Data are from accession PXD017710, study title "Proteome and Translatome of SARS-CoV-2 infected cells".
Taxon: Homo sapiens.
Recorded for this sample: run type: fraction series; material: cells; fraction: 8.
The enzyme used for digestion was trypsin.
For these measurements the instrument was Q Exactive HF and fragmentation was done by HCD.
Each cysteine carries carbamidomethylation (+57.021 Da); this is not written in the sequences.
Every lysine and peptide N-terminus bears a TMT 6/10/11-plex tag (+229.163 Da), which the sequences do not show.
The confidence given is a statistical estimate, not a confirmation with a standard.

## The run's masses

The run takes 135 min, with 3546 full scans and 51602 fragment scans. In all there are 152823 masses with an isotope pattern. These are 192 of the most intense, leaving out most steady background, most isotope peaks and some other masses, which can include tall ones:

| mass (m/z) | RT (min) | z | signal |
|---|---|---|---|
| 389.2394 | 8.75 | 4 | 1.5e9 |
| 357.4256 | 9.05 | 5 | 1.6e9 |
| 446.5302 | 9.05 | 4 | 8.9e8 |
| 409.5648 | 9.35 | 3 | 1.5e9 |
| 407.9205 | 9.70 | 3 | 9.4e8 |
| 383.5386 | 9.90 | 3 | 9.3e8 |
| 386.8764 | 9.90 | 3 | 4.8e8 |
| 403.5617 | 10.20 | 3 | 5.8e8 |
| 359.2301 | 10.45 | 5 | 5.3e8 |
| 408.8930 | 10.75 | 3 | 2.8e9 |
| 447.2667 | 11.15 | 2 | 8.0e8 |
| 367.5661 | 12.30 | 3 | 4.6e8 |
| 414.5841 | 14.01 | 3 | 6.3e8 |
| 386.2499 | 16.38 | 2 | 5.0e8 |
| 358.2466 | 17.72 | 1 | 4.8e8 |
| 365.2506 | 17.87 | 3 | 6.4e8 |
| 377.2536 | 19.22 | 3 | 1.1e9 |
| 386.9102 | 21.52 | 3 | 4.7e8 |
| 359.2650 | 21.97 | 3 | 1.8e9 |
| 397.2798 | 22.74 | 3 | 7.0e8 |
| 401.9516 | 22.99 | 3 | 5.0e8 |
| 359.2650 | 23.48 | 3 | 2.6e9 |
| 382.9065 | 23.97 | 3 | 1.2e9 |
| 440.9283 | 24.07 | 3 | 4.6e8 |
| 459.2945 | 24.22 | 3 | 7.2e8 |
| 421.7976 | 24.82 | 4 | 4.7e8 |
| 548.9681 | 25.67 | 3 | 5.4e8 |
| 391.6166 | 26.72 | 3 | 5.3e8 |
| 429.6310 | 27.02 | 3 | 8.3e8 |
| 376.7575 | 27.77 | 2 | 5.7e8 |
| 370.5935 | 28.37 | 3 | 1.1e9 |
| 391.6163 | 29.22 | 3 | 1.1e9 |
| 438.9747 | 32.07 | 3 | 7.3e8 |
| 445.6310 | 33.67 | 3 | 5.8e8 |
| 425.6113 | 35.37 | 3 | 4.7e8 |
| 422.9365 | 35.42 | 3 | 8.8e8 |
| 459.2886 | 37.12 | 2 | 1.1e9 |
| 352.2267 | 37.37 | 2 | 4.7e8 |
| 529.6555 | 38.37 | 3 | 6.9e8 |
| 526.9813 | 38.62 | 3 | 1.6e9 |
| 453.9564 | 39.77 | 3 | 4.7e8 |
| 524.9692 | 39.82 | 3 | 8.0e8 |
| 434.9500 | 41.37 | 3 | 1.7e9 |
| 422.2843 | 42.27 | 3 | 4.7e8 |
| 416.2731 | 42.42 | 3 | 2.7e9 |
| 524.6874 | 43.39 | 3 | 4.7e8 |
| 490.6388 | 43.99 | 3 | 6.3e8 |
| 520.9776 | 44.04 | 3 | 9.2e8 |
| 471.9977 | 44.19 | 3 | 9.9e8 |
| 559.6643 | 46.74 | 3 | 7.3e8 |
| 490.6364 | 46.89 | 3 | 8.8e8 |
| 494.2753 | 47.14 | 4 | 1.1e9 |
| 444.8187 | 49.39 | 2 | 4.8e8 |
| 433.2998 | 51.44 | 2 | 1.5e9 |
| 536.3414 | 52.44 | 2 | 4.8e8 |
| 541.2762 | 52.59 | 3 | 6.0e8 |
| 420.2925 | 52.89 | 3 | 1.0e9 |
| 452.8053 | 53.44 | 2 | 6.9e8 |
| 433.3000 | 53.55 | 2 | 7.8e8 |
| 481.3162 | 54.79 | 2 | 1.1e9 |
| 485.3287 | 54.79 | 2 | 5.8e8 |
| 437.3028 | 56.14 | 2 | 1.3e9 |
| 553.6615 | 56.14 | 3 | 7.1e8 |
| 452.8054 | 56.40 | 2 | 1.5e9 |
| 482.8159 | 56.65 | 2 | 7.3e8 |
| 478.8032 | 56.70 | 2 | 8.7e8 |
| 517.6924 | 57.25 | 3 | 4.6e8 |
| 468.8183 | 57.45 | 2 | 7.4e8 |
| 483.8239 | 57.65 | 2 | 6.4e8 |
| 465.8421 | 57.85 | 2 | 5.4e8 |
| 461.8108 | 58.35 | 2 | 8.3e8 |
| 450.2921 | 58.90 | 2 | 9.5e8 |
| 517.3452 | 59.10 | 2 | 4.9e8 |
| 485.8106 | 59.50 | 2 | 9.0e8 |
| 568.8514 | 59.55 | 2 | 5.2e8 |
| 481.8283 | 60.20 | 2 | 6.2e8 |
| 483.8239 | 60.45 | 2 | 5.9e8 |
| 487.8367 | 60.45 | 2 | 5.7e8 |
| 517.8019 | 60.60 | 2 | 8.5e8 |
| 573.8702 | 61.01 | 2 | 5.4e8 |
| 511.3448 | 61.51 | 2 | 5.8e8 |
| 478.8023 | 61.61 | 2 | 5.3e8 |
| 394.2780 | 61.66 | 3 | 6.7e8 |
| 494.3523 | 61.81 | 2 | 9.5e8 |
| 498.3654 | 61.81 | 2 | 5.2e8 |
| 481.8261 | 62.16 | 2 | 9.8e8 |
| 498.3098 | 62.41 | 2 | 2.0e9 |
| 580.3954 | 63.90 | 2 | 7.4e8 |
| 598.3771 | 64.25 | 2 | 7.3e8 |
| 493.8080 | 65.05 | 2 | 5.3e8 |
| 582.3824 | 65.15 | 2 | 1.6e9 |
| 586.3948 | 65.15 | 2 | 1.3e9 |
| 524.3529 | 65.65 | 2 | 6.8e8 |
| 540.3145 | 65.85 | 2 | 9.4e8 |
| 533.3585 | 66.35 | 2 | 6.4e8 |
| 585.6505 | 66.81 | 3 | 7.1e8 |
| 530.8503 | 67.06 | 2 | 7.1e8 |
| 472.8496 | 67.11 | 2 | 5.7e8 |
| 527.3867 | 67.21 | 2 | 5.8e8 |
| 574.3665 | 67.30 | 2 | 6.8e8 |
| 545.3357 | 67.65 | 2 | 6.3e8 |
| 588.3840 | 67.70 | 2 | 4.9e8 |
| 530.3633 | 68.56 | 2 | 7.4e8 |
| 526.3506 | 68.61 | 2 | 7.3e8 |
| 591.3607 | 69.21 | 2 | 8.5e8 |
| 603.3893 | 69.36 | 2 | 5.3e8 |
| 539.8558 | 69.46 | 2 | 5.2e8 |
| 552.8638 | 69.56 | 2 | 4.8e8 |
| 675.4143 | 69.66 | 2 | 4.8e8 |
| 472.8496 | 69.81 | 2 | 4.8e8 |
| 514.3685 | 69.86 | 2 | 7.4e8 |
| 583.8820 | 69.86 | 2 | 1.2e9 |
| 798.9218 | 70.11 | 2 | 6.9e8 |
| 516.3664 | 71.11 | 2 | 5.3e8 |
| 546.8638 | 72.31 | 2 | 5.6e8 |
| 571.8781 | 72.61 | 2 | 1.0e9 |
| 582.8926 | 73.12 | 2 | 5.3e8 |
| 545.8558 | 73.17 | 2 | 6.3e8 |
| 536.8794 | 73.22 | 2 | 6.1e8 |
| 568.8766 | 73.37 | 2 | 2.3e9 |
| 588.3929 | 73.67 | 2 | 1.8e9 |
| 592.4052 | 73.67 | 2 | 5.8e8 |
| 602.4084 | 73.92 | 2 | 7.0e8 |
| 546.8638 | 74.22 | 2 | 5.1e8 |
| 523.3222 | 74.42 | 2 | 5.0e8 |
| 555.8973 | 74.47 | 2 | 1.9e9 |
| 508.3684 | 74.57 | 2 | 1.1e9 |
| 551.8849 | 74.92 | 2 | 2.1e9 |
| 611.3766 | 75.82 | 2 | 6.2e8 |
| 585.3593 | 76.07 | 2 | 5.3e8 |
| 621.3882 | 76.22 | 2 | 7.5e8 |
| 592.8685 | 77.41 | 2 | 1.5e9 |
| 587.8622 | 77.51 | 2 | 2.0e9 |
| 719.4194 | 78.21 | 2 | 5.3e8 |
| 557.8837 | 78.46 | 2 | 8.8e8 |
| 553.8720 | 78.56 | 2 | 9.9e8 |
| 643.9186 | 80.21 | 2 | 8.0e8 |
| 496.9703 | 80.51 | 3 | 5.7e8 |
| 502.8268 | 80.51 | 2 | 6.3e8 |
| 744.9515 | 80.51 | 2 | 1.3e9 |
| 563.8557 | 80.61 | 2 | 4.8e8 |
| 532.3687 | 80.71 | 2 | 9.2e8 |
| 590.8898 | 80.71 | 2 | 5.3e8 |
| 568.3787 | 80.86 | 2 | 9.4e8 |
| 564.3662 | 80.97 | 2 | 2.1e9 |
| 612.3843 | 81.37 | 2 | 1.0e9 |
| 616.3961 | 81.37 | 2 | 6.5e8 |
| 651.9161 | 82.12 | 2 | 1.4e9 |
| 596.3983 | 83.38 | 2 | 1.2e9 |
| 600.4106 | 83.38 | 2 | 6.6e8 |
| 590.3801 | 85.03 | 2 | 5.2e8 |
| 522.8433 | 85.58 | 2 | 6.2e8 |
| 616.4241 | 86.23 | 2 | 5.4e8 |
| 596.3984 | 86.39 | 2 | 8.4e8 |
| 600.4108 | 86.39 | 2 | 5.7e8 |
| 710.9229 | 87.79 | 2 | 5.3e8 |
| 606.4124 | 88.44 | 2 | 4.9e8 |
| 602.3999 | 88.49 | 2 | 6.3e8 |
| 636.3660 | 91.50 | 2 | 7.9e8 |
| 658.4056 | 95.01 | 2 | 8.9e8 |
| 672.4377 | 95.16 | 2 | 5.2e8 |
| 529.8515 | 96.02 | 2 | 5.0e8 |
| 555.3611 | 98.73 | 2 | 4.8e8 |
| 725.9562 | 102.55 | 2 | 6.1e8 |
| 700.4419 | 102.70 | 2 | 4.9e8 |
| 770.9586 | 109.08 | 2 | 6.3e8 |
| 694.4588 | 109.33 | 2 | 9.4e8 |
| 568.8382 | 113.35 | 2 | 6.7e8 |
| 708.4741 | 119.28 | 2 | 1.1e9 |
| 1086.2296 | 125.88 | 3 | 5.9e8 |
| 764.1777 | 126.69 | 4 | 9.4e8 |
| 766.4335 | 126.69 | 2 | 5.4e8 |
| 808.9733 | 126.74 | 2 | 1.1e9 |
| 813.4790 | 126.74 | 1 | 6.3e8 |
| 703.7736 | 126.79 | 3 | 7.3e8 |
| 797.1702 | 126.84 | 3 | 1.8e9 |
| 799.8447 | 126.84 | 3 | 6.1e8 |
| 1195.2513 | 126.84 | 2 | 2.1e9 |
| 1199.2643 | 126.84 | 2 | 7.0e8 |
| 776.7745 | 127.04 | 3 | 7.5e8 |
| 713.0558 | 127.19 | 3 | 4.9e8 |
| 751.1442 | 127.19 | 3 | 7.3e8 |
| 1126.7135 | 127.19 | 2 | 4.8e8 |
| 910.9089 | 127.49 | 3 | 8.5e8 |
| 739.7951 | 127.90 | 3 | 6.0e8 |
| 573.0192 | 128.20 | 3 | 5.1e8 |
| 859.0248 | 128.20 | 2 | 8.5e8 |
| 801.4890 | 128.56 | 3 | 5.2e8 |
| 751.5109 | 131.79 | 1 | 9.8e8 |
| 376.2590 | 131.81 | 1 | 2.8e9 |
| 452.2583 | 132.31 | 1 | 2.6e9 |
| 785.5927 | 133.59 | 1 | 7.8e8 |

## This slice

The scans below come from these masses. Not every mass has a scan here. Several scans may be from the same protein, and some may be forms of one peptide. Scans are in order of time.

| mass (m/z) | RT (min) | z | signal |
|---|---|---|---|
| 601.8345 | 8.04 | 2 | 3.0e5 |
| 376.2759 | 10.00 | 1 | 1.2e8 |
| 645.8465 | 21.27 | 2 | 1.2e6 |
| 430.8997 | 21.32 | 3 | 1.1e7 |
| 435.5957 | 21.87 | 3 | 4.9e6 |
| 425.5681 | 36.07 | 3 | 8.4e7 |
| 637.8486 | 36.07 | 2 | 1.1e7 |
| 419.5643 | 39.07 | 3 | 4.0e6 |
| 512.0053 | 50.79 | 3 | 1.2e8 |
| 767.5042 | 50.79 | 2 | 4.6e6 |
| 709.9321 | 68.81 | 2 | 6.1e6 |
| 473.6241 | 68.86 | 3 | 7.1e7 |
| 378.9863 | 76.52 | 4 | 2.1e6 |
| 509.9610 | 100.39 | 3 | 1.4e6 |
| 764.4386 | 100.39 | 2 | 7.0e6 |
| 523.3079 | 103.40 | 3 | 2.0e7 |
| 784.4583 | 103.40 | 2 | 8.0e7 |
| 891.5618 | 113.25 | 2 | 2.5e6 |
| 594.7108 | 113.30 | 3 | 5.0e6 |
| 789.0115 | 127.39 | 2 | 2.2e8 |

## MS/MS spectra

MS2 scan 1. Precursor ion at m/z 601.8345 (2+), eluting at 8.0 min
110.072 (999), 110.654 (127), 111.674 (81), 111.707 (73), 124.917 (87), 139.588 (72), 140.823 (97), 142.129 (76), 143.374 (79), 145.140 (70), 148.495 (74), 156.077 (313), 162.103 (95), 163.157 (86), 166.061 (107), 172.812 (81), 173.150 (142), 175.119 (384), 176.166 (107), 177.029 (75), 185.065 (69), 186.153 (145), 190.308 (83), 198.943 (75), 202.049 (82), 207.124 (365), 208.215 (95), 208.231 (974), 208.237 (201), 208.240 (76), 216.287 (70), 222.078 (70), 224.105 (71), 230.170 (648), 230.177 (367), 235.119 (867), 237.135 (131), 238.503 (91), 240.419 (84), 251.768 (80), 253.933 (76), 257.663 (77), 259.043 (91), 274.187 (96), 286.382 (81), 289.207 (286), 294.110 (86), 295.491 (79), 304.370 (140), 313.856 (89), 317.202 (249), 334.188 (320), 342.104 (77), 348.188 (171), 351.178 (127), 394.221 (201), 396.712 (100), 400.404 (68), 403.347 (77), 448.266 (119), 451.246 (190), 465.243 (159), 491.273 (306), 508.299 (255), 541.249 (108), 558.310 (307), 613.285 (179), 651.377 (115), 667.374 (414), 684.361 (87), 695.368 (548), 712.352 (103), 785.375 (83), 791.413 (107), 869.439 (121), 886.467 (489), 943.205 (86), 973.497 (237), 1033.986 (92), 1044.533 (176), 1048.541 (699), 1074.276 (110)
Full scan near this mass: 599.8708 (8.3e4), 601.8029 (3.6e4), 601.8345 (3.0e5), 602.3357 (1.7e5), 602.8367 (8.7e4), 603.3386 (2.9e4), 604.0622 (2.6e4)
Best candidate: SPSGHPHVR
P(correct): 70%
Runners-up: something else, 30%
Source protein: Palladin (PALLD, Q8WX93), if the peptide is right
Fragment annotation: H immonium at 110.072 | y1 at 175.119 | intact tag at 230.170 | y2 at 274.187 | a1 at 289.207 | b1 at 317.202 | int. PHV at 334.188 | b5²⁺ at 348.188 | y3-NH3 at 394.221 | b6²⁺ at 396.712 | b7²⁺ at 465.243 | y4-NH3 at 491.273 | y4 at 508.299 | b4 at 558.310 | int. PSGHPH at 613.285 | a5 at 667.374 | b5 at 695.368 | y8-NH3 at 869.439 | y8 at 886.467

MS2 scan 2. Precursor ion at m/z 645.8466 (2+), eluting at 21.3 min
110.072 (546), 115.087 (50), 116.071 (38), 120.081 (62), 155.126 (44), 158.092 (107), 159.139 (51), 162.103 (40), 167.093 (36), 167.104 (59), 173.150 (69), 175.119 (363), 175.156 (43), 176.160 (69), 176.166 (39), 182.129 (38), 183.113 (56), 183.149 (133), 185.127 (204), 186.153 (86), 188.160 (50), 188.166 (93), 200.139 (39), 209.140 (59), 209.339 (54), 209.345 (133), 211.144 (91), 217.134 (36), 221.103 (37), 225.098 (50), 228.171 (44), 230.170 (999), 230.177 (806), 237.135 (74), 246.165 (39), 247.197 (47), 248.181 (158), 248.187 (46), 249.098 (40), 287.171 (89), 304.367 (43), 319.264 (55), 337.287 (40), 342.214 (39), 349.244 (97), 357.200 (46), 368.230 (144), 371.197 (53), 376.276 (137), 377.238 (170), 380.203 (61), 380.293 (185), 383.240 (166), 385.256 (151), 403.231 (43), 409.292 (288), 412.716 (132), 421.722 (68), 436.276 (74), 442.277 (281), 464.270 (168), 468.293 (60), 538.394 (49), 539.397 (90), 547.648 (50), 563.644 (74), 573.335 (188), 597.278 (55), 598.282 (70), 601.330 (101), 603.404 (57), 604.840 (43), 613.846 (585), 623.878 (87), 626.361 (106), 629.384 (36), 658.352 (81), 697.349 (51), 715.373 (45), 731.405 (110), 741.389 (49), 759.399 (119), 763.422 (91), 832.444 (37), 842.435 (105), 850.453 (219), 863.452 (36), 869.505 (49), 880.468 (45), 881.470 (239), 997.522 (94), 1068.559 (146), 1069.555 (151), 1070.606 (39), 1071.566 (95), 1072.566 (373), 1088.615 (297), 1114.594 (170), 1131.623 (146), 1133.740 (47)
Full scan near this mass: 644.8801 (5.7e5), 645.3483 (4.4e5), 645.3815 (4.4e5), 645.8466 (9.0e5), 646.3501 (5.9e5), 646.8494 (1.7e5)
Best candidate: FSHGTM[Oxidation]PLR
P(correct): 99%
Source protein: Very-long-chain enoyl-CoA reductase (TECR, Q9NZ01)
Fragment annotation: H immonium at 110.072 | F immonium at 120.081 | y1-NH3 at 158.092 | y1 at 175.119 | intact tag at 230.170 | a1 at 349.244 | y3-NH3 at 368.230 | b5-H2O²⁺ at 371.197 | b1 at 377.238 | b5²⁺ at 380.203 | y3 at 385.256 | a2 at 436.276 | b2 at 464.270 | y4-CH4SO at 468.293 | a3 at 573.335 | b3 at 601.330 | p-CH4SO²⁺ at 613.846 | y6-CH4SO at 626.361 | b4 at 658.352 | a5 at 731.405 | b5-H2O at 741.389 | b5 at 759.399 | y7-CH4SO at 763.422 | b6-CH4SO at 842.435 | y8-CH4SO at 850.453

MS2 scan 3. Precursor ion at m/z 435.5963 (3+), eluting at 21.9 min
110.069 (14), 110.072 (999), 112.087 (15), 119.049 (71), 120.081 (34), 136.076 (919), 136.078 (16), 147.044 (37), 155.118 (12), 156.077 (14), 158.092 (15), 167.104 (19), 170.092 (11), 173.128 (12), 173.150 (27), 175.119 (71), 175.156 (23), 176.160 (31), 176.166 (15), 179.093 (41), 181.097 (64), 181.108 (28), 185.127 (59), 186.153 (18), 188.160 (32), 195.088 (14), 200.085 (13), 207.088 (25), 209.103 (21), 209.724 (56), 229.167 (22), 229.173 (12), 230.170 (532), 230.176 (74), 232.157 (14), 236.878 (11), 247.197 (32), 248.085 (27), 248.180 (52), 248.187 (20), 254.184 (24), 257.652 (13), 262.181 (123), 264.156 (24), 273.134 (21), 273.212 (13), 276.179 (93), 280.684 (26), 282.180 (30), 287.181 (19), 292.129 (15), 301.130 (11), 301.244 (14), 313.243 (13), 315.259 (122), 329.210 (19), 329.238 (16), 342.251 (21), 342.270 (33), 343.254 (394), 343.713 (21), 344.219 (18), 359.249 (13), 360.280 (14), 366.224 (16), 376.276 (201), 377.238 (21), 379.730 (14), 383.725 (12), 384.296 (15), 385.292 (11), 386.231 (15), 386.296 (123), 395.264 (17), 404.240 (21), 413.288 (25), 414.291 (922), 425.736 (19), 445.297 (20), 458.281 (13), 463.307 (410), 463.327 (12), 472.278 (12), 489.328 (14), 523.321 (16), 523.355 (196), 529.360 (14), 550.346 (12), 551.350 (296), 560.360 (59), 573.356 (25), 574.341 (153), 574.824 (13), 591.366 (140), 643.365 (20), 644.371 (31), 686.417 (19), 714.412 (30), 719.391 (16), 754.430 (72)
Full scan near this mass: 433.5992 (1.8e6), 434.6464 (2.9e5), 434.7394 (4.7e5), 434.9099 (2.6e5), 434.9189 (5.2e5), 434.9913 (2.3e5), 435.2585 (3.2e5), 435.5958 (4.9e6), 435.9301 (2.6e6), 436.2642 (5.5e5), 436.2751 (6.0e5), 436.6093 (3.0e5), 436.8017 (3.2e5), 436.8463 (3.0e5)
Best candidate: LAHYQSK
P(correct): 98%
Source protein: Zinc finger protein 346 (ZNF346, Q9UL40)
Fragment annotation: H immonium at 110.072 | Y immonium at 136.076 | int. AH-CO at 181.108 | int. AH at 209.103 | intact tag at 230.170 | y2²⁺ at 232.157 | int. HY-CO at 273.134 | b3²⁺ at 276.179 | y3-H2O²⁺ at 287.181 | int. YQ at 292.129 | int. HY at 301.130 | a1 at 315.259 | b1 at 343.254 | y1-NH3 at 359.249 | y1 at 376.276 | a2 at 386.296 | b2 at 414.291 | y2-H2O at 445.297 | y2 at 463.307 | a3 at 523.355 | b3 at 551.350 | y3-H2O at 573.356 | y3-NH3 at 574.341 | y3 at 591.366 | a4 at 686.417 | b4 at 714.412 | y4 at 754.430

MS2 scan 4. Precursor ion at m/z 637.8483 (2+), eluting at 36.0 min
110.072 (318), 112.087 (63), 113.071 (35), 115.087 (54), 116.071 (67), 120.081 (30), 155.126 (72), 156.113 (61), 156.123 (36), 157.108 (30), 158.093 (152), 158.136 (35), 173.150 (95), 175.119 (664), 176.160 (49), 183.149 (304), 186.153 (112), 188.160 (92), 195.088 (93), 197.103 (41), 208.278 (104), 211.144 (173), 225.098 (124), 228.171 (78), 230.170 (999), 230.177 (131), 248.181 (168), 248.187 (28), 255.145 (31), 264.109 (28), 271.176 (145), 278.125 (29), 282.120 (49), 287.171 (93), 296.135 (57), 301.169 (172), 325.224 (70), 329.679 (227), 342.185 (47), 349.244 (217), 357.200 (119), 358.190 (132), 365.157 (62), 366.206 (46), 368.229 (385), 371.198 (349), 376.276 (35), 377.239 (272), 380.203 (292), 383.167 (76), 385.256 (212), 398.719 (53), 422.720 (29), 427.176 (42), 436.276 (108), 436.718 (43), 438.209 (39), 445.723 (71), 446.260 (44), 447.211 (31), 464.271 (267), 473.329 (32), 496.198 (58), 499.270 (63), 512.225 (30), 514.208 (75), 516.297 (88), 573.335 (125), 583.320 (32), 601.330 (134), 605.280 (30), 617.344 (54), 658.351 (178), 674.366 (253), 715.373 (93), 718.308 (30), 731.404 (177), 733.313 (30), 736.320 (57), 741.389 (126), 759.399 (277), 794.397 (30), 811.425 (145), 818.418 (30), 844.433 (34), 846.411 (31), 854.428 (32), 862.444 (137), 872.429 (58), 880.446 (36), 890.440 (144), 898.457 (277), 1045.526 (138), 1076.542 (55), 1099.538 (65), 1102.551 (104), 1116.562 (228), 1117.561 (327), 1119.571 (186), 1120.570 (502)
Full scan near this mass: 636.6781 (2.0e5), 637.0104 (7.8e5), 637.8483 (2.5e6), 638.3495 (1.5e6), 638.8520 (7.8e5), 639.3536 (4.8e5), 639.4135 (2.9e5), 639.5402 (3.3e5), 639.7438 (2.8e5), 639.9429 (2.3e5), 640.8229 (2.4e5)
Compared with scan 2, this peptide measures about 16.00 Da lighter. Shared peaks include that scan's b1, b2, b3, b4, b5, b5²⁺, y1 and y3.
Best candidate: FSHGTMPLR
P(correct): 99%
Source protein: Very-long-chain enoyl-CoA reductase (TECR, Q9NZ01)
Fragment annotation: H immonium at 110.072 | R-NH3 immonium at 112.087 | F immonium at 120.081 | y1-H2O at 157.108 | y1-NH3 at 158.093 | y1 at 175.119 | int. PL-CO at 183.149 | int. HG at 195.088 | int. SH-CO at 197.103 | int. PL at 211.144 | int. SH at 225.098 | intact tag at 230.170 | int. SHG-H2O at 264.109 | y2-NH3 at 271.176 | int. HGT-H2O at 278.125 | int. SHG at 282.120 | int. HGT at 296.135 | b4²⁺ at 329.679 | int. MPL at 342.185 | a1 at 349.244 | y3-NH3 at 368.229 | b5-H2O²⁺ at 371.198 | b1 at 377.239 | b5²⁺ at 380.203 | int. SHGT at 383.167 | y3 at 385.256 | int. HGTM at 427.176 | a2 at 436.276 | b6-H2O²⁺ at 436.718 | b6²⁺ at 445.723 | b2-H2O at 446.260 | b2 at 464.271 | y4-NH3 at 499.270 | y4 at 516.297 | a3 at 573.335 | b3-H2O at 583.320 | b3 at 601.330 | y5 at 617.344 | b4 at 658.351 | y6 at 674.366 | a5 at 731.404 | b5-H2O at 741.389 | b5 at 759.399 | y7-NH3 at 794.397 | y7 at 811.425 | a6 at 862.444 | b6-H2O at 872.429 | y8-H2O at 880.446 | b6 at 890.440 | y8 at 898.457

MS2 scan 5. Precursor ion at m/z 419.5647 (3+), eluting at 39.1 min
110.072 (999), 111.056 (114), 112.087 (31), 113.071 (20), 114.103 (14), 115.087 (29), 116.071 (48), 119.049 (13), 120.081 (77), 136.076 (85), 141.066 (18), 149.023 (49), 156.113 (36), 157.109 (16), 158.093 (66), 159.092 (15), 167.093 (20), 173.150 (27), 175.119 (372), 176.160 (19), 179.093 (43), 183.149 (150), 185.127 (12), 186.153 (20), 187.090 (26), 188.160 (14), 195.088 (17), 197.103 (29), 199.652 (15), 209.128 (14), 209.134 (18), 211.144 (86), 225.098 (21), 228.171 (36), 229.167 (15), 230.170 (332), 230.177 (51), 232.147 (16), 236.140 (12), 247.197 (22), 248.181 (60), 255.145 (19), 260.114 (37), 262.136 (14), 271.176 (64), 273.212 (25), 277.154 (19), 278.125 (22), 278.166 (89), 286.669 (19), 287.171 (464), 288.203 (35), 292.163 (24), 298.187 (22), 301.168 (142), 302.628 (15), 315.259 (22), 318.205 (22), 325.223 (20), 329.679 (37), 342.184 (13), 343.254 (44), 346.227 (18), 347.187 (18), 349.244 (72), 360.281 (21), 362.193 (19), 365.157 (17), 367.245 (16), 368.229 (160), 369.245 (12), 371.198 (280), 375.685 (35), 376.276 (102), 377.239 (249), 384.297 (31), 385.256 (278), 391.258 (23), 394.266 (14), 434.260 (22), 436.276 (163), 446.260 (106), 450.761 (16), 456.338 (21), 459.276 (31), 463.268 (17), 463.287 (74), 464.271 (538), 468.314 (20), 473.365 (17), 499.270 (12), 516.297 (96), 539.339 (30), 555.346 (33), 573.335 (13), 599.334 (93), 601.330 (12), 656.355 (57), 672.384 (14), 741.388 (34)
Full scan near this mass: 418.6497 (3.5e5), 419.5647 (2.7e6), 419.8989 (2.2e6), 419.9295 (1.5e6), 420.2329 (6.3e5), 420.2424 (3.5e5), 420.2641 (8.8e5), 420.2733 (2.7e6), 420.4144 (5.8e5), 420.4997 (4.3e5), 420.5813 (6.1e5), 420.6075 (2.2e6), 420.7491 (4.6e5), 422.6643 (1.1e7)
Compared with scan 4, this peptide measures about 18.01 Da lighter. The peaks in common include that scan's b1, b2, b3, b4²⁺, y1, y3 and y4. Shifted by that mass, divided by the ion's charge: that scan's b5 to 741.388, b5²⁺ to 371.198, y5 to 599.334, y6 to 656.355.
Best candidate: FSHGT[Dehydrated]MPLR
P(correct): 90%
Source protein: Very-long-chain enoyl-CoA reductase (TECR, Q9NZ01)
Fragment annotation: H immonium at 110.072 | R-NH3 immonium at 112.087 | int. GT[Dehydrated]-CO at 113.071 | F immonium at 120.081 | int. GT[Dehydrated] at 141.066 | y1-H2O at 157.109 | y1-NH3 at 158.093 | int. HG-CO at 167.093 | y1 at 175.119 | int. PL-CO at 183.149 | int. HG at 195.088 | int. SH-CO at 197.103 | int. PL at 211.144 | int. SH at 225.098 | intact tag at 230.170 | int. HGT[Dehydrated]-H2O at 260.114 | y2-NH3 at 271.176 | int. HGT[Dehydrated] at 278.125 | y2 at 288.203 | b3-H2O²⁺ at 292.163 | b3²⁺ at 301.168 | b4²⁺ at 329.679 | int. MPL at 342.184 | a1 at 349.244 | b5-H2O²⁺ at 362.193 | int. SHGT[Dehydrated] at 365.157 | y3-H2O at 367.245 | y3-NH3 at 368.229 | b5²⁺ at 371.198 | b1 at 377.239 | y3 at 385.256 | a2 at 436.276 | b2-H2O at 446.260 | b2 at 464.271 | y4-NH3 at 499.270 | y4 at 516.297 | a3 at 573.335 | y5 at 599.334 | b3 at 601.330 | y6 at 656.355 | b5 at 741.388

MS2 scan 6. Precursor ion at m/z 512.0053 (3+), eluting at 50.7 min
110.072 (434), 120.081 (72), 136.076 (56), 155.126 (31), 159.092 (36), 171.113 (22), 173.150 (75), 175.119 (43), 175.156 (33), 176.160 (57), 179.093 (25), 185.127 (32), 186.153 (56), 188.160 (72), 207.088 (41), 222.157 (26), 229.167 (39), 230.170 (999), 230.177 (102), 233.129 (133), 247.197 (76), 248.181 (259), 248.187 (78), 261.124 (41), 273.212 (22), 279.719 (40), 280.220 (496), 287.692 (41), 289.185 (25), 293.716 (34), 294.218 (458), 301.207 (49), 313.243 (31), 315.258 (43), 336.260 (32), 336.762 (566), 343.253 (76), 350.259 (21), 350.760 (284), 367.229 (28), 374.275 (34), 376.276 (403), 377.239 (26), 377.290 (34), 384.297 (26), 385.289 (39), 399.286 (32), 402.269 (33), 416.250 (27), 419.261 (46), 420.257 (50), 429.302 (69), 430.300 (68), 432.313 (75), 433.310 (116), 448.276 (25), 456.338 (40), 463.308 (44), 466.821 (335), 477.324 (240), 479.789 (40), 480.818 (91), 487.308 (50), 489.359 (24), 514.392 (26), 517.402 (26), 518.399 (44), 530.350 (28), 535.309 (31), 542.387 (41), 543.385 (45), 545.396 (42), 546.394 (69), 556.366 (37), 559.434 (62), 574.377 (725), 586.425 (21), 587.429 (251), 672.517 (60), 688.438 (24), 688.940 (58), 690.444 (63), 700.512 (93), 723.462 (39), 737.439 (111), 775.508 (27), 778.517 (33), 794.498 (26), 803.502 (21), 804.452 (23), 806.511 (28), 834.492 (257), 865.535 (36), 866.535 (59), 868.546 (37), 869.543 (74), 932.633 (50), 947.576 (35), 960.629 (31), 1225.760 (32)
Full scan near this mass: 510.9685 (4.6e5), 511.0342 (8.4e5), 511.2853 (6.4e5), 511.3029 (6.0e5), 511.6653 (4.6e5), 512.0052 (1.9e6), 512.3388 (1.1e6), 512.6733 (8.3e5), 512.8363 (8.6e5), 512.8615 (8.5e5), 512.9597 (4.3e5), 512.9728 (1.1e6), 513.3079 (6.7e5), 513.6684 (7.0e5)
Best candidate: KIPYPTK
P(correct): 99%
Source protein: Very-long-chain enoyl-CoA reductase (TECR, Q9NZ01)
Fragment annotation: Y immonium at 136.076 | intact tag at 230.170 | y3²⁺ at 287.692 | b1²⁺ at 294.218 | b2²⁺ at 350.760 | y1 at 376.276 | b3²⁺ at 399.286 | y2 at 477.324 | b4²⁺ at 480.818 | y3-H2O at 556.366 | a1 at 559.434 | y3 at 574.377 | b1 at 587.429 | a2 at 672.517 | b2 at 700.512 | y4 at 737.439 | y5 at 834.492 | a4 at 932.633 | y6 at 947.576 | b4 at 960.629

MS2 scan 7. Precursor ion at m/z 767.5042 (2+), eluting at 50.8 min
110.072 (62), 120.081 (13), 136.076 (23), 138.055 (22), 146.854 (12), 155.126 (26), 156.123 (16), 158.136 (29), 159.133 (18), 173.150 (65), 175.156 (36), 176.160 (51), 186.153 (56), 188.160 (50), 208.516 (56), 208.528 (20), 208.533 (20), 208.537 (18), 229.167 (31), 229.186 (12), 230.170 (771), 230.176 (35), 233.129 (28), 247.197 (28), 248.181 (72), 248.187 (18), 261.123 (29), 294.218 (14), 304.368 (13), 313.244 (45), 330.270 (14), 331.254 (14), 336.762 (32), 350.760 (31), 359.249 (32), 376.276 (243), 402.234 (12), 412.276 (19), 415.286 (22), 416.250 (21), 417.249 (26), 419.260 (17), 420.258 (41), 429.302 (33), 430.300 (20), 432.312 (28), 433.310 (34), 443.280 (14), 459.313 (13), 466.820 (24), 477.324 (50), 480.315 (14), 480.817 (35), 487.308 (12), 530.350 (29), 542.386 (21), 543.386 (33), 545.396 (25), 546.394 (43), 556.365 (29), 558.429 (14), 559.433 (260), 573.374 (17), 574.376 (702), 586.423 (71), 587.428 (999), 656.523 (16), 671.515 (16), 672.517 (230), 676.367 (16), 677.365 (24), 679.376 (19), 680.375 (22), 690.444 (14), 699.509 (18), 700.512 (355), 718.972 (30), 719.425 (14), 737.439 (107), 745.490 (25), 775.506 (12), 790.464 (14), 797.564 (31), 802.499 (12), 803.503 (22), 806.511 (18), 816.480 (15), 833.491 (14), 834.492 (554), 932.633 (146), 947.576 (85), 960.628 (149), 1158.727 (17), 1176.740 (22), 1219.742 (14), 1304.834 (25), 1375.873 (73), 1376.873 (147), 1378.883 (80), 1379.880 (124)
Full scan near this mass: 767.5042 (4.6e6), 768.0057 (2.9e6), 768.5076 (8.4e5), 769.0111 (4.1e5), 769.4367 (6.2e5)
The same neutral mass as scan 6, at another charge and at about the same time. Recurring here: that scan's b4, b4²⁺, y1, y2, y3, y4, y5 and y6.
Best candidate: KIPYPTK
P(correct): 99%
Source protein: Very-long-chain enoyl-CoA reductase (TECR, Q9NZ01)
Fragment annotation: Y immonium at 136.076 | intact tag at 230.170 | int. PY-CO at 233.129 | int. PY at 261.123 | y1-NH3 at 359.249 | y1 at 376.276 | y2-H2O at 459.313 | y2 at 477.324 | b4²⁺ at 480.817 | y3-H2O at 556.365 | a1 at 559.433 | y3 at 574.376 | b1 at 587.428 | a2 at 672.517 | b2 at 700.512 | y4-H2O at 719.425 | y4 at 737.439 | b3 at 797.564 | y5-H2O at 816.480 | y5 at 834.492 | a4 at 932.633 | y6 at 947.576 | b4 at 960.628 | b6 at 1158.727

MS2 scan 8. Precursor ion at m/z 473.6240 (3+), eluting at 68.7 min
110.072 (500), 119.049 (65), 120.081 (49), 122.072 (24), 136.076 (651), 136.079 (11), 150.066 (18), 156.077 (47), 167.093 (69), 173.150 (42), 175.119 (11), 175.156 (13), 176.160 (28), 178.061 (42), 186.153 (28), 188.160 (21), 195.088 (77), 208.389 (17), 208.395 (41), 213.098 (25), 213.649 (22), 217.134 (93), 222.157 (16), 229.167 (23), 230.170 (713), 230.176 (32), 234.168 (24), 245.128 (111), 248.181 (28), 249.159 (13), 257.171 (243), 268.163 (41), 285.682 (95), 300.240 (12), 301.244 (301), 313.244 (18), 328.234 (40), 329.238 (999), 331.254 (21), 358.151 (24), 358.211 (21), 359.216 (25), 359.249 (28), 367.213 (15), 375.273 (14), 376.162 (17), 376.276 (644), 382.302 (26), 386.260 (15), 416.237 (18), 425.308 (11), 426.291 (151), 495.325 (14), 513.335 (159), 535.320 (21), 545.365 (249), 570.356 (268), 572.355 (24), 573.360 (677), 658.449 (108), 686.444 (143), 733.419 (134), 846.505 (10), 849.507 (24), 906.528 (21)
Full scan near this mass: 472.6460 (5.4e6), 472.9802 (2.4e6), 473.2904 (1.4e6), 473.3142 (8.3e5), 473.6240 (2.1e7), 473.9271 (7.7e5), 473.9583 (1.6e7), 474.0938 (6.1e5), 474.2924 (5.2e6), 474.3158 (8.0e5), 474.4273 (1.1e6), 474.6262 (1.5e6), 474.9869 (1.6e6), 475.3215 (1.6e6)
Best candidate: VPFIYGHK
P(correct): 99%
Source protein: Very-long-chain enoyl-CoA reductase (TECR, Q9NZ01)
Fragment annotation: H immonium at 110.072 | F immonium at 120.081 | Y immonium at 136.076 | int. GH-CO at 167.093 | int. GH at 195.088 | int. PF-CO at 217.134 | intact tag at 230.170 | int. PF at 245.128 | y2²⁺ at 257.171 | y3²⁺ at 285.682 | a1 at 301.244 | b1 at 329.238 | int. YGH at 358.151 | int. PFI at 358.211 | y1-NH3 at 359.249 | y4²⁺ at 367.213 | y1 at 376.276 | b2 at 426.291 | y2-H2O at 495.325 | y2 at 513.335 | a3 at 545.365 | y3 at 570.356 | b3 at 573.360 | a4 at 658.449 | b4 at 686.444 | y4 at 733.419 | y5 at 846.505 | b5 at 849.507 | b6 at 906.528

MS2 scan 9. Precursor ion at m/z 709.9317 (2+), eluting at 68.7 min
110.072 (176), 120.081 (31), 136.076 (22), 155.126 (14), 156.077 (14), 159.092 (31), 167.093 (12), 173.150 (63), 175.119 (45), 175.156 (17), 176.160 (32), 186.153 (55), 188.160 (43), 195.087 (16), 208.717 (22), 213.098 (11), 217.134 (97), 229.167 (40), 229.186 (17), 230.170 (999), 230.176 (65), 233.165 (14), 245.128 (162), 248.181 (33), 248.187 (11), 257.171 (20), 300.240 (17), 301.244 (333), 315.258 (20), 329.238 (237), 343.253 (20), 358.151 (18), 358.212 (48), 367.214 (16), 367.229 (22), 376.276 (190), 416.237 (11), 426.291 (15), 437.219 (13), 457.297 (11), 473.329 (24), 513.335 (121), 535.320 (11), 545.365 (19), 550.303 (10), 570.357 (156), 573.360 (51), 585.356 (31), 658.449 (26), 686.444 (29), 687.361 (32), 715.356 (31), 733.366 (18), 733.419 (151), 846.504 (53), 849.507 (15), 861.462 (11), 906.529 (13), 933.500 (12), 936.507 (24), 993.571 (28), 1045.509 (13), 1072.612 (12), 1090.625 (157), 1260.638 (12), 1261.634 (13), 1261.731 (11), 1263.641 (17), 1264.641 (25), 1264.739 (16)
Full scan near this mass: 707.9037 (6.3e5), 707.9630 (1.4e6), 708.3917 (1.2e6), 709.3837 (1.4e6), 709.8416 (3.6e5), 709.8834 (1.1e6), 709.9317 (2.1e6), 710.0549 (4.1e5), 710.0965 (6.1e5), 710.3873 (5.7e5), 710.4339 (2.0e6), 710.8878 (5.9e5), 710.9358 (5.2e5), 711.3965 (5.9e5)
The same neutral mass as scan 8, in a different charge state and at about the same time. The peaks in common include that scan's b5, b6, y1, y2, y3, y4, y4²⁺ and y5.
Best candidate: VPFIYGHK
P(correct): 99%
Source protein: Very-long-chain enoyl-CoA reductase (TECR, Q9NZ01)
Fragment annotation: H immonium at 110.072 | F immonium at 120.081 | Y immonium at 136.076 | int. GH-CO at 167.093 | int. GH at 195.087 | int. PF-CO at 217.134 | intact tag at 230.170 | int. PF at 245.128 | a1 at 301.244 | b1 at 329.238 | int. YGH at 358.151 | int. PFI at 358.212 | y4²⁺ at 367.214 | y1 at 376.276 | b2 at 426.291 | y2 at 513.335 | a3 at 545.365 | y3 at 570.357 | b3 at 573.360 | a4 at 658.449 | b4 at 686.444 | int. PFIYGH at 715.356 | y4 at 733.419 | y5 at 846.504 | b5 at 849.507 | b6 at 906.529 | y6 at 993.571 | y7 at 1090.625

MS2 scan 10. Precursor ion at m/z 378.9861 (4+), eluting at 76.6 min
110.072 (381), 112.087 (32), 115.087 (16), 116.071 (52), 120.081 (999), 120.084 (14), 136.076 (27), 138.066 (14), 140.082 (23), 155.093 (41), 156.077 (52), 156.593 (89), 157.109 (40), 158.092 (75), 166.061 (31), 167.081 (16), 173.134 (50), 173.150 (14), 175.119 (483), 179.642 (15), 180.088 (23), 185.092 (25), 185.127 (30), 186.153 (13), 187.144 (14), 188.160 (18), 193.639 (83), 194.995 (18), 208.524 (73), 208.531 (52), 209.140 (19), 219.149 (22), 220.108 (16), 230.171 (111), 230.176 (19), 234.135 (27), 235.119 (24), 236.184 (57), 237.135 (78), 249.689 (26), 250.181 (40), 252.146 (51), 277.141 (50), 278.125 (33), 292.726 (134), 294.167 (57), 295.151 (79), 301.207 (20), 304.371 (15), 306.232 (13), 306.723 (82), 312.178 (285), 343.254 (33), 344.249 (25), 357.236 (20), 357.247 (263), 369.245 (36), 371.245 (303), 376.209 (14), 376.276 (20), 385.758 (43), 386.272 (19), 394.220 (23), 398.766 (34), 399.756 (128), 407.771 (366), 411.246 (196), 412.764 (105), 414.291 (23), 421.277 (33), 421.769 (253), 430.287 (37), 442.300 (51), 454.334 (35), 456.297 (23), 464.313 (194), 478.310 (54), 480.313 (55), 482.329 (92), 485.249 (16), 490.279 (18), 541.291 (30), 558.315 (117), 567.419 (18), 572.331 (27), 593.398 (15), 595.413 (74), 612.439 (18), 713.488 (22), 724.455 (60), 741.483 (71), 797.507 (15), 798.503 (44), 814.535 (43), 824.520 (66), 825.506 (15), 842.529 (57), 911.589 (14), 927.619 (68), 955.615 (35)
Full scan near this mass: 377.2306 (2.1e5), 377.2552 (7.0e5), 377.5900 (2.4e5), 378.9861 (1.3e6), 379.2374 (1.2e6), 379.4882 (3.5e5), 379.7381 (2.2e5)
Best candidate: RLLETLFVHR
P(correct): 99%
Source protein: Very-long-chain enoyl-CoA reductase (TECR, Q9NZ01)
Fragment annotation: H immonium at 110.072 | R-NH3 immonium at 112.087 | F immonium at 120.081 | y2²⁺ at 156.593 | y1-H2O at 157.109 | y1-NH3 at 158.092 | y1 at 175.119 | b1²⁺ at 193.639 | int. VH-CO at 209.140 | intact tag at 230.171 | int. VH at 237.135 | b2²⁺ at 250.181 | y2-H2O at 294.167 | y2-NH3 at 295.151 | b3²⁺ at 306.723 | y2 at 312.178 | b4²⁺ at 371.245 | b1 at 386.272 | y3-NH3 at 394.220 | y3 at 411.246 | b5-H2O²⁺ at 412.764 | b5²⁺ at 421.769 | b6²⁺ at 478.310 | b2-NH3 at 482.329 | y4-NH3 at 541.291 | y4 at 558.315 | b3-NH3 at 595.413 | b3 at 612.439 | a4 at 713.488 | b4-NH3 at 724.455 | b4 at 741.483 | a5 at 814.535 | b5-H2O at 824.520 | b5-NH3 at 825.506 | b5 at 842.529 | a6 at 927.619 | b6 at 955.615

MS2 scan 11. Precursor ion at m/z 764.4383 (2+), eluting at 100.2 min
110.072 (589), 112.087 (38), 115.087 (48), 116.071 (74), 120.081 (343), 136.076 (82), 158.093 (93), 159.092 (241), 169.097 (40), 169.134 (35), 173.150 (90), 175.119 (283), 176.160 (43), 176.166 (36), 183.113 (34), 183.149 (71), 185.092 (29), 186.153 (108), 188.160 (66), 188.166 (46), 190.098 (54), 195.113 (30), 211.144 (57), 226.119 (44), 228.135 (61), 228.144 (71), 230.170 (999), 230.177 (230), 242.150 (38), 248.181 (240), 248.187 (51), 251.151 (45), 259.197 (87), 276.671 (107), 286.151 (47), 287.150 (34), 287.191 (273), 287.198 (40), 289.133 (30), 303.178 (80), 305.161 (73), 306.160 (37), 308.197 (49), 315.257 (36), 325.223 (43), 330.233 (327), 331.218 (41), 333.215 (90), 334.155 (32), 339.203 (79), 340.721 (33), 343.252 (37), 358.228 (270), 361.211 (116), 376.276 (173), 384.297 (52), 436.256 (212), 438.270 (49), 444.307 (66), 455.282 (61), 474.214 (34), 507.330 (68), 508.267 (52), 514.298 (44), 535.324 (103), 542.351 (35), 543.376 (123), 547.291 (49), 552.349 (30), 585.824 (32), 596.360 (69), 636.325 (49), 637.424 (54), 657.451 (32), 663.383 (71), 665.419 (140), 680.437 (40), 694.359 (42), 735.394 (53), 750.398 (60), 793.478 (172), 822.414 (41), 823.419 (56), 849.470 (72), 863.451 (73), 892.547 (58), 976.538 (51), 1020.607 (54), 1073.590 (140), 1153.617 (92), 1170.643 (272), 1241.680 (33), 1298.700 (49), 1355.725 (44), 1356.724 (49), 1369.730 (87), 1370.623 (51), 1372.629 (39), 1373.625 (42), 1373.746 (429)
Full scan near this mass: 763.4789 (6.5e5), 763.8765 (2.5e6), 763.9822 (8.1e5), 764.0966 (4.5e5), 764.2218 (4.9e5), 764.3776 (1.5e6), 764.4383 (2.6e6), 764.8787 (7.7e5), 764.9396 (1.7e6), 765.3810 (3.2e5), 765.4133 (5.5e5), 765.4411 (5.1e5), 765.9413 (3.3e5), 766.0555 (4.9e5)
Best candidate: GAPPLQVQWFR
P(correct): 99%
Source protein: Palladin (PALLD, Q8WX93)
Fragment annotation: R-NH3 immonium at 112.087 | F immonium at 120.081 | y1-NH3 at 158.093 | W immonium at 159.092 | y1 at 175.119 | intact tag at 230.170 | a1 at 259.197 | b1 at 287.191 | y2-NH3 at 305.161 | int. PPL at 308.197 | a2 at 330.233 | int. PLQ at 339.203 | b2 at 358.228 | int. PPLQ at 436.256 | int. PLQV at 438.270 | b3 at 455.282 | y3 at 508.267 | int. PPLQV at 535.324 | y9²⁺ at 585.824 | y4 at 636.325 | a5 at 637.424 | int. PPLQVQ at 663.383 | b5 at 665.419 | y5 at 735.394 | b6 at 793.478 | y6 at 863.451 | b7 at 892.547 | y7 at 976.538 | b8 at 1020.607 | y8 at 1073.590 | y9-NH3 at 1153.617 | y9 at 1170.643 | y10 at 1241.680

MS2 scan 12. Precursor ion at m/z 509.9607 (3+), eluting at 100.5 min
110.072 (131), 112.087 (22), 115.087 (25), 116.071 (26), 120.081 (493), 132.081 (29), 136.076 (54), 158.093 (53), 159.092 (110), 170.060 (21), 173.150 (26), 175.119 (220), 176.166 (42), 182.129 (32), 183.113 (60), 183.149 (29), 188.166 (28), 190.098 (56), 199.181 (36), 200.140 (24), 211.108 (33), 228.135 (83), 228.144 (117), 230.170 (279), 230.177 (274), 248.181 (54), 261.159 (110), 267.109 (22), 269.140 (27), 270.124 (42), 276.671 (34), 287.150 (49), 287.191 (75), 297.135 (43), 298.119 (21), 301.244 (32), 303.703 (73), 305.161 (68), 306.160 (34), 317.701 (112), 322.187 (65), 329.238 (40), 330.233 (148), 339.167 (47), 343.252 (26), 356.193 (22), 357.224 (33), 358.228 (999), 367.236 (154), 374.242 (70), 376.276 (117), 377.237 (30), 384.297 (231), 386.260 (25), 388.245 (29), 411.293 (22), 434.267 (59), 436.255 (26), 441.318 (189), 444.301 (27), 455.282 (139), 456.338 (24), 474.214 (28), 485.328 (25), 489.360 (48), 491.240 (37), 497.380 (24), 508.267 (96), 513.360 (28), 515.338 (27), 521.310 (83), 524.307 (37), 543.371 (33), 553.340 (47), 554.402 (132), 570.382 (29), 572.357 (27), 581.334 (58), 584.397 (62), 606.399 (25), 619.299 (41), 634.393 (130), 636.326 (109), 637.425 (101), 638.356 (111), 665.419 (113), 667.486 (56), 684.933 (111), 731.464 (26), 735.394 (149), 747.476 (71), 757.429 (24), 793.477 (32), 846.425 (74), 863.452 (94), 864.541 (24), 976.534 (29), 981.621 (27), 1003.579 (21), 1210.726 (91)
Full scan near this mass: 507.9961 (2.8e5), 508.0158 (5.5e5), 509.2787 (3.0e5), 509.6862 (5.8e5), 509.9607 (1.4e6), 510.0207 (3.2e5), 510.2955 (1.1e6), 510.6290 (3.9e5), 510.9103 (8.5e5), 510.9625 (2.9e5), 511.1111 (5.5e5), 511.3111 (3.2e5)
The same neutral mass as scan 11, at another charge and at about the same time. The peaks in common include that scan's b5, b6, y1, y3, y4, y5, y6 and y7.
Best candidate: GAPPLQVQWFR
P(correct): 99%
Source protein: Palladin (PALLD, Q8WX93)
Fragment annotation: R-NH3 immonium at 112.087 | F immonium at 120.081 | y1-NH3 at 158.093 | W immonium at 159.092 | y1 at 175.119 | int. QV-CO at 200.140 | int. QV at 228.135 | intact tag at 230.170 | b1 at 287.191 | y2-NH3 at 305.161 | y2 at 322.187 | a2 at 330.233 | int. QVQ at 356.193 | b2 at 358.228 | int. PPLQ at 436.255 | b3 at 455.282 | y3-NH3 at 491.240 | y3 at 508.267 | y4-NH3 at 619.299 | y4 at 636.326 | a5 at 637.425 | b5 at 665.419 | y5 at 735.394 | b6 at 793.477 | y6-NH3 at 846.425 | y6 at 863.452 | y7 at 976.534 | b8-NH3 at 1003.579

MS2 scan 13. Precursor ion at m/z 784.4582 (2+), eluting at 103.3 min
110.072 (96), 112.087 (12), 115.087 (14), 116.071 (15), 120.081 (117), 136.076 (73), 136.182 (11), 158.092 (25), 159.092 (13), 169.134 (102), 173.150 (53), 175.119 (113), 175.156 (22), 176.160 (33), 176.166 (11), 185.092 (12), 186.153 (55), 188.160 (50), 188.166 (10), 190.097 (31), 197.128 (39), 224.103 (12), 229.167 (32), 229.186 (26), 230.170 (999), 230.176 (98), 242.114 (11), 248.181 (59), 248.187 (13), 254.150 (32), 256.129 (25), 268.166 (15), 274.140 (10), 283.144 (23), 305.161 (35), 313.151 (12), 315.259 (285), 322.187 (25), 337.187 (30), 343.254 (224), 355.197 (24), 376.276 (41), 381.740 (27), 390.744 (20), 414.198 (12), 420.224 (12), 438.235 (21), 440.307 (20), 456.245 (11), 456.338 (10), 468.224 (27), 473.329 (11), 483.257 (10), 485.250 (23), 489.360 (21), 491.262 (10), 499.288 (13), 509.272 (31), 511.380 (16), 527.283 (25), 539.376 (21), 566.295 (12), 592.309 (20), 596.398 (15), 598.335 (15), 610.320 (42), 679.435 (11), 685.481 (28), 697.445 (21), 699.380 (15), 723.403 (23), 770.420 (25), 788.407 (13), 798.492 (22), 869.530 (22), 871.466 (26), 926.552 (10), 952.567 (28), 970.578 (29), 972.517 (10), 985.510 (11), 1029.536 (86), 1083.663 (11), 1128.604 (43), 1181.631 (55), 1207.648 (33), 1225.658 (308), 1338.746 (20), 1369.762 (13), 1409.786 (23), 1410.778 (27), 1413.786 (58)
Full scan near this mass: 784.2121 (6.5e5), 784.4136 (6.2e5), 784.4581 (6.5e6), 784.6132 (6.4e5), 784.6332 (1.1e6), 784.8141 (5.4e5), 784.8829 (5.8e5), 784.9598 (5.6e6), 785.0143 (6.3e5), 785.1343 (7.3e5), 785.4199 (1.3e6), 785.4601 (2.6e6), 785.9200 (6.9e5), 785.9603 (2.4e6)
Best candidate: LPVGTTATLYFR
P(correct): 99%
Source protein: Very-long-chain enoyl-CoA reductase (TECR, Q9NZ01)
Fragment annotation: R-NH3 immonium at 112.087 | F immonium at 120.081 | Y immonium at 136.076 | y1-NH3 at 158.092 | y1 at 175.119 | intact tag at 230.170 | int. PVG at 254.150 | int. TTA-H2O at 256.129 | int. TTA at 274.140 | y2-NH3 at 305.161 | a1 at 315.259 | y2 at 322.187 | b1 at 343.254 | int. PVGT at 355.197 | b2 at 440.307 | int. PVGTT at 456.245 | y3-NH3 at 468.224 | y3 at 485.250 | a3 at 511.380 | int. PVGTTA at 527.283 | b3 at 539.376 | b4 at 596.398 | y4 at 598.335 | b5-H2O at 679.435 | b5 at 697.445 | y5 at 699.380 | y6 at 770.420 | b6 at 798.492 | b7 at 869.530 | y7 at 871.466 | b8-H2O at 952.567 | b8 at 970.578 | y8 at 972.517 | y9 at 1029.536 | b9 at 1083.663 | y10 at 1128.604 | y11-H2O at 1207.648 | y11 at 1225.658

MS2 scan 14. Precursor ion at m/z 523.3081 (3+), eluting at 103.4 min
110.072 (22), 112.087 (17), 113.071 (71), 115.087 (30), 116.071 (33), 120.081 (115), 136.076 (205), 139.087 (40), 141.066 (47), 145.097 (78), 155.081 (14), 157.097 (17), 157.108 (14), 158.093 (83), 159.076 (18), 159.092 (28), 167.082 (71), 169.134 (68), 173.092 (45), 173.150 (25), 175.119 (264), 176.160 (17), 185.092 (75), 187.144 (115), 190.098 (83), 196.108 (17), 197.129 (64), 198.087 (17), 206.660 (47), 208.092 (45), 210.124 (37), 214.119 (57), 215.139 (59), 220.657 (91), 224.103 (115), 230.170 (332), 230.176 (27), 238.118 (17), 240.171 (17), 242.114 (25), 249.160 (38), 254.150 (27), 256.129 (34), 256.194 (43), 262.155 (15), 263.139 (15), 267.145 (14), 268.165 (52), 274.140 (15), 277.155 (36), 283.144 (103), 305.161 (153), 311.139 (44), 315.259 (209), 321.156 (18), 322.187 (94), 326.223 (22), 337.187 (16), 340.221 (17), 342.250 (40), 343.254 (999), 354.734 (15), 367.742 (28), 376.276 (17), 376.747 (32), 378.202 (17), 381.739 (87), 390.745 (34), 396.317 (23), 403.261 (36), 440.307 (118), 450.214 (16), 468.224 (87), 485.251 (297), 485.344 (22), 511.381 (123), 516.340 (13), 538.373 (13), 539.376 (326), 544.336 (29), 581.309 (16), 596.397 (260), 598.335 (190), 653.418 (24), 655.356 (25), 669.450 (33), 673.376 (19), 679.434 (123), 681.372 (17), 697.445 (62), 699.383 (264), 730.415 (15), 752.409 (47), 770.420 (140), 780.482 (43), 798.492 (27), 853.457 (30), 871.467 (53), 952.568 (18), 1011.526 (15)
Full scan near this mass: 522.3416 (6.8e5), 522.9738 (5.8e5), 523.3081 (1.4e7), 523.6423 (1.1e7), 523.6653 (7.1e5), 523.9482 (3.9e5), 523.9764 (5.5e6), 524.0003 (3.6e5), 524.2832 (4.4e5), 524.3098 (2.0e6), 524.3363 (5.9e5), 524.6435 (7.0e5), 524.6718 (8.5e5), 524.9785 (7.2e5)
The same neutral mass as scan 13, at another charge and at about the same time. Shared peaks include that scan's b6, y1, y2, y3, y4, y5, y6 and y7.
Best candidate: LPVGTTATLYFR
P(correct): 99%
Source protein: Very-long-chain enoyl-CoA reductase (TECR, Q9NZ01)
Fragment annotation: R-NH3 immonium at 112.087 | F immonium at 120.081 | Y immonium at 136.076 | int. GT-H2O at 141.066 | int. TA-CO at 145.097 | int. TA-H2O at 155.081 | int. VG at 157.097 | y1-H2O at 157.108 | y1-NH3 at 158.093 | int. GT at 159.076 | int. PV-CO at 169.134 | int. TA at 173.092 | y1 at 175.119 | int. TL-CO at 187.144 | int. PV at 197.129 | int. TL at 215.139 | intact tag at 230.170 | int. LY-CO at 249.160 | int. PVG at 254.150 | int. TTA-H2O at 256.129 | int. TTA at 274.140 | int. LY at 277.155 | int. YF-CO at 283.144 | y2-NH3 at 305.161 | int. YF at 311.139 | a1 at 315.259 | y2 at 322.187 | b1 at 343.254 | int. TLY at 378.202 | b2 at 440.307 | y3-NH3 at 468.224 | y3 at 485.251 | a3 at 511.381 | b3 at 539.376 | y4-NH3 at 581.309 | b4 at 596.397 | y4 at 598.335 | a5 at 669.450 | b5-H2O at 679.434 | y5-H2O at 681.372 | b5 at 697.445 | y5 at 699.383 | y6-H2O at 752.409 | y6 at 770.420 | b6-H2O at 780.482 | b6 at 798.492 | y7-H2O at 853.457 | y7 at 871.467 | b8-H2O at 952.568 | y9-H2O at 1011.526

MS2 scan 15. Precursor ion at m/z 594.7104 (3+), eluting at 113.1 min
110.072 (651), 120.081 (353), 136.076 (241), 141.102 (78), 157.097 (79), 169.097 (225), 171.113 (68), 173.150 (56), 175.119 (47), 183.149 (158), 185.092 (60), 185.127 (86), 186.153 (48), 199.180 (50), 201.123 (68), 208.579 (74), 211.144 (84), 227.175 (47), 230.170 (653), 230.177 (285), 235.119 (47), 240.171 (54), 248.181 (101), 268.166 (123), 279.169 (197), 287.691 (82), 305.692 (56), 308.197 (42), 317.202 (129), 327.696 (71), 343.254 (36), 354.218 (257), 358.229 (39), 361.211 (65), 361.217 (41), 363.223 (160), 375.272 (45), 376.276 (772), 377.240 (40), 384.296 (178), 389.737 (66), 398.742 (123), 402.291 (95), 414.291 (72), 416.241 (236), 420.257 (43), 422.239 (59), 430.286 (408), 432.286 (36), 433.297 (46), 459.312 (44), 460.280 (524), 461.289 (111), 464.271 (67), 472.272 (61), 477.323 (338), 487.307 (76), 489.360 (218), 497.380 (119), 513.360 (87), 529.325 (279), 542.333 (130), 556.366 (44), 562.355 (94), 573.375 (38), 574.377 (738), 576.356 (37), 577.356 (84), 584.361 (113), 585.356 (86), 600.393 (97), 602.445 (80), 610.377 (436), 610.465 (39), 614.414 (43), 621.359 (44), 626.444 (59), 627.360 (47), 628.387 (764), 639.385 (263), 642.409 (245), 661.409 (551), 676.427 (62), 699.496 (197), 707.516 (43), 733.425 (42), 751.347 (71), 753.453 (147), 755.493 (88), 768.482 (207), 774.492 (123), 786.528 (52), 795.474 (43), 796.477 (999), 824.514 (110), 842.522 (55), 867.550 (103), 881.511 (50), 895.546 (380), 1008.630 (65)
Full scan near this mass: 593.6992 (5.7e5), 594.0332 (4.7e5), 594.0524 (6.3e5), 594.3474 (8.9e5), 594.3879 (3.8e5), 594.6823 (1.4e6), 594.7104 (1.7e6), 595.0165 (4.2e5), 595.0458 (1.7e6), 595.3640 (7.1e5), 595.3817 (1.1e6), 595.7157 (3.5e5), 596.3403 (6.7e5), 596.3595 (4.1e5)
Best candidate: SLPTPAVLLSPTK
P(correct): 99%
Source protein: Palladin (PALLD, Q8WX93)
Fragment annotation: intact tag at 230.170 | int. PAV at 268.166 | y3²⁺ at 287.691 | b1 at 317.202 | y1 at 376.276 | a2 at 402.291 | b2 at 430.286 | y2-H2O at 459.312 | y2 at 477.323 | y3-H2O at 556.366 | y3 at 574.377 | a4 at 600.393 | b4-H2O at 610.377 | b4 at 628.387 | y4 at 661.409 | a6 at 768.482 | y5 at 774.492 | b6 at 796.477 | a7 at 867.550 | b7 at 895.546 | b8 at 1008.630

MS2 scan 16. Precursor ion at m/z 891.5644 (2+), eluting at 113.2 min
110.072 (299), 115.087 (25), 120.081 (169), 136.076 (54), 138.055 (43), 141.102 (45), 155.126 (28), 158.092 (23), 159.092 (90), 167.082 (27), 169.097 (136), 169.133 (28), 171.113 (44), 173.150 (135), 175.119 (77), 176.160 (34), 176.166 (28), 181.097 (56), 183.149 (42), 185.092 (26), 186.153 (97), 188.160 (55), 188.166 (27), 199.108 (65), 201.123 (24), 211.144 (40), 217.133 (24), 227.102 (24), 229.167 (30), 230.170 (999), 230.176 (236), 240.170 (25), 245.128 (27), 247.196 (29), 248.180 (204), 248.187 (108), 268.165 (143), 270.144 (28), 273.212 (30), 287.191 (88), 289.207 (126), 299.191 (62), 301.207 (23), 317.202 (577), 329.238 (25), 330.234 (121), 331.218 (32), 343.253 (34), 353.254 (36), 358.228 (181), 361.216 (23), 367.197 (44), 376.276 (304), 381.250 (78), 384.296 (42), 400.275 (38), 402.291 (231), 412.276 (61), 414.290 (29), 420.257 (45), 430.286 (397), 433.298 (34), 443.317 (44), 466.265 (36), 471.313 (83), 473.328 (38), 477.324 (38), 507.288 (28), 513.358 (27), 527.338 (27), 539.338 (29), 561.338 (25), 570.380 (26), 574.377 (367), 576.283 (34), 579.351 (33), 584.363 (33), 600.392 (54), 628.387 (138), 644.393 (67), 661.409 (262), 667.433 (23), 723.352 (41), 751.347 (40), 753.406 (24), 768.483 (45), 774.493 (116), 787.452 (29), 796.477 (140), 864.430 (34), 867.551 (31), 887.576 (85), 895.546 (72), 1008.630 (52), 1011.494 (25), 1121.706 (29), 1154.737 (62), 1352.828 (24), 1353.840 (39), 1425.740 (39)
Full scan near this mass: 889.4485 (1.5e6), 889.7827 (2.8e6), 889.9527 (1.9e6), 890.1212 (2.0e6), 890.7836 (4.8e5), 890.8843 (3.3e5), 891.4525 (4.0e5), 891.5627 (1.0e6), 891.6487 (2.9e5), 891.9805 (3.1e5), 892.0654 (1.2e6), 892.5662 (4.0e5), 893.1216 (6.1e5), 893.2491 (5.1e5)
The same neutral mass as scan 15, at another charge and at about the same time. The peaks in common include that scan's b6, b7, b8, y1, y2, y3, y4 and y5.
Best candidate: SLPTPAVLLSPTK
P(correct): 99%
Source protein: Palladin (PALLD, Q8WX93)
Fragment annotation: intact tag at 230.170 | int. PAV at 268.165 | int. TPA at 270.144 | a1 at 289.207 | b1 at 317.202 | int. PTPA at 367.197 | y1 at 376.276 | int. PAVL at 381.250 | a2 at 402.291 | b2-H2O at 412.276 | b2 at 430.286 | int. PTPAV at 466.265 | y2 at 477.324 | b3 at 527.338 | y3 at 574.377 | int. PTPAVL at 579.351 | a4 at 600.392 | b4 at 628.387 | y4 at 661.409 | a6 at 768.483 | y5 at 774.493 | b6 at 796.477 | a7 at 867.551 | y6 at 887.576 | b7 at 895.546 | b8 at 1008.630 | b9 at 1121.706 | y9 at 1154.737 | y11 at 1352.828 | y11 iso1 at 1353.840

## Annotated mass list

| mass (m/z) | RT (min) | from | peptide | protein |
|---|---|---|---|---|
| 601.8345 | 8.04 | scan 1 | SPSGHPHVR (uncertain) | PALLD, if the peptide is right |
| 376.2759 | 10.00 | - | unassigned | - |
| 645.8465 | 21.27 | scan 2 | FSHGTM[Oxidation]PLR | TECR |
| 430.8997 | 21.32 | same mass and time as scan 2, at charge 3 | FSHGTM[Oxidation]PLR | TECR |
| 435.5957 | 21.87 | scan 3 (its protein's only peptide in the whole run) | LAHYQSK | ZNF346 (rests on one peptide) |
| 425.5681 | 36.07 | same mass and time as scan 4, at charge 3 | FSHGTMPLR | TECR |
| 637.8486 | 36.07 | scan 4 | FSHGTMPLR | TECR |
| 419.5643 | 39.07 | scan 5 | FSHGT[Dehydrated]MPLR | TECR |
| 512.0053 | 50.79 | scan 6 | KIPYPTK | TECR |
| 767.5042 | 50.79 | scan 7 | KIPYPTK | TECR |
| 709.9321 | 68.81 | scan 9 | VPFIYGHK | TECR |
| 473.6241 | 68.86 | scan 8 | VPFIYGHK | TECR |
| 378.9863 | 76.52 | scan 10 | RLLETLFVHR | TECR |
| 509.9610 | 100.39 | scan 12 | GAPPLQVQWFR | PALLD |
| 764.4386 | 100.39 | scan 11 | GAPPLQVQWFR | PALLD |
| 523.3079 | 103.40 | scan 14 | LPVGTTATLYFR | TECR |
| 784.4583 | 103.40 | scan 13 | LPVGTTATLYFR | TECR |
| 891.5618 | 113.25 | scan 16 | SLPTPAVLLSPTK | PALLD |
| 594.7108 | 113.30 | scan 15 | SLPTPAVLLSPTK | PALLD |
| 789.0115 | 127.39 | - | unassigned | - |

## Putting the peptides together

- Scans 2, 4, 5, 6, 7, 8, 9, 10, 13 and 14: 5 peptides of Very-long-chain enoyl-CoA reductase (TECR, Q9NZ01). These scans cover residues 68-79, 109-116, 141-159 and 227-233 of its 308 residues.
- Scans 11, 12, 15 and 16: 2 peptides of Palladin (PALLD, Q8WX93). These scans cover residues 466-476 and 632-644 of its 1383 residues. Scan 1 may belong here too.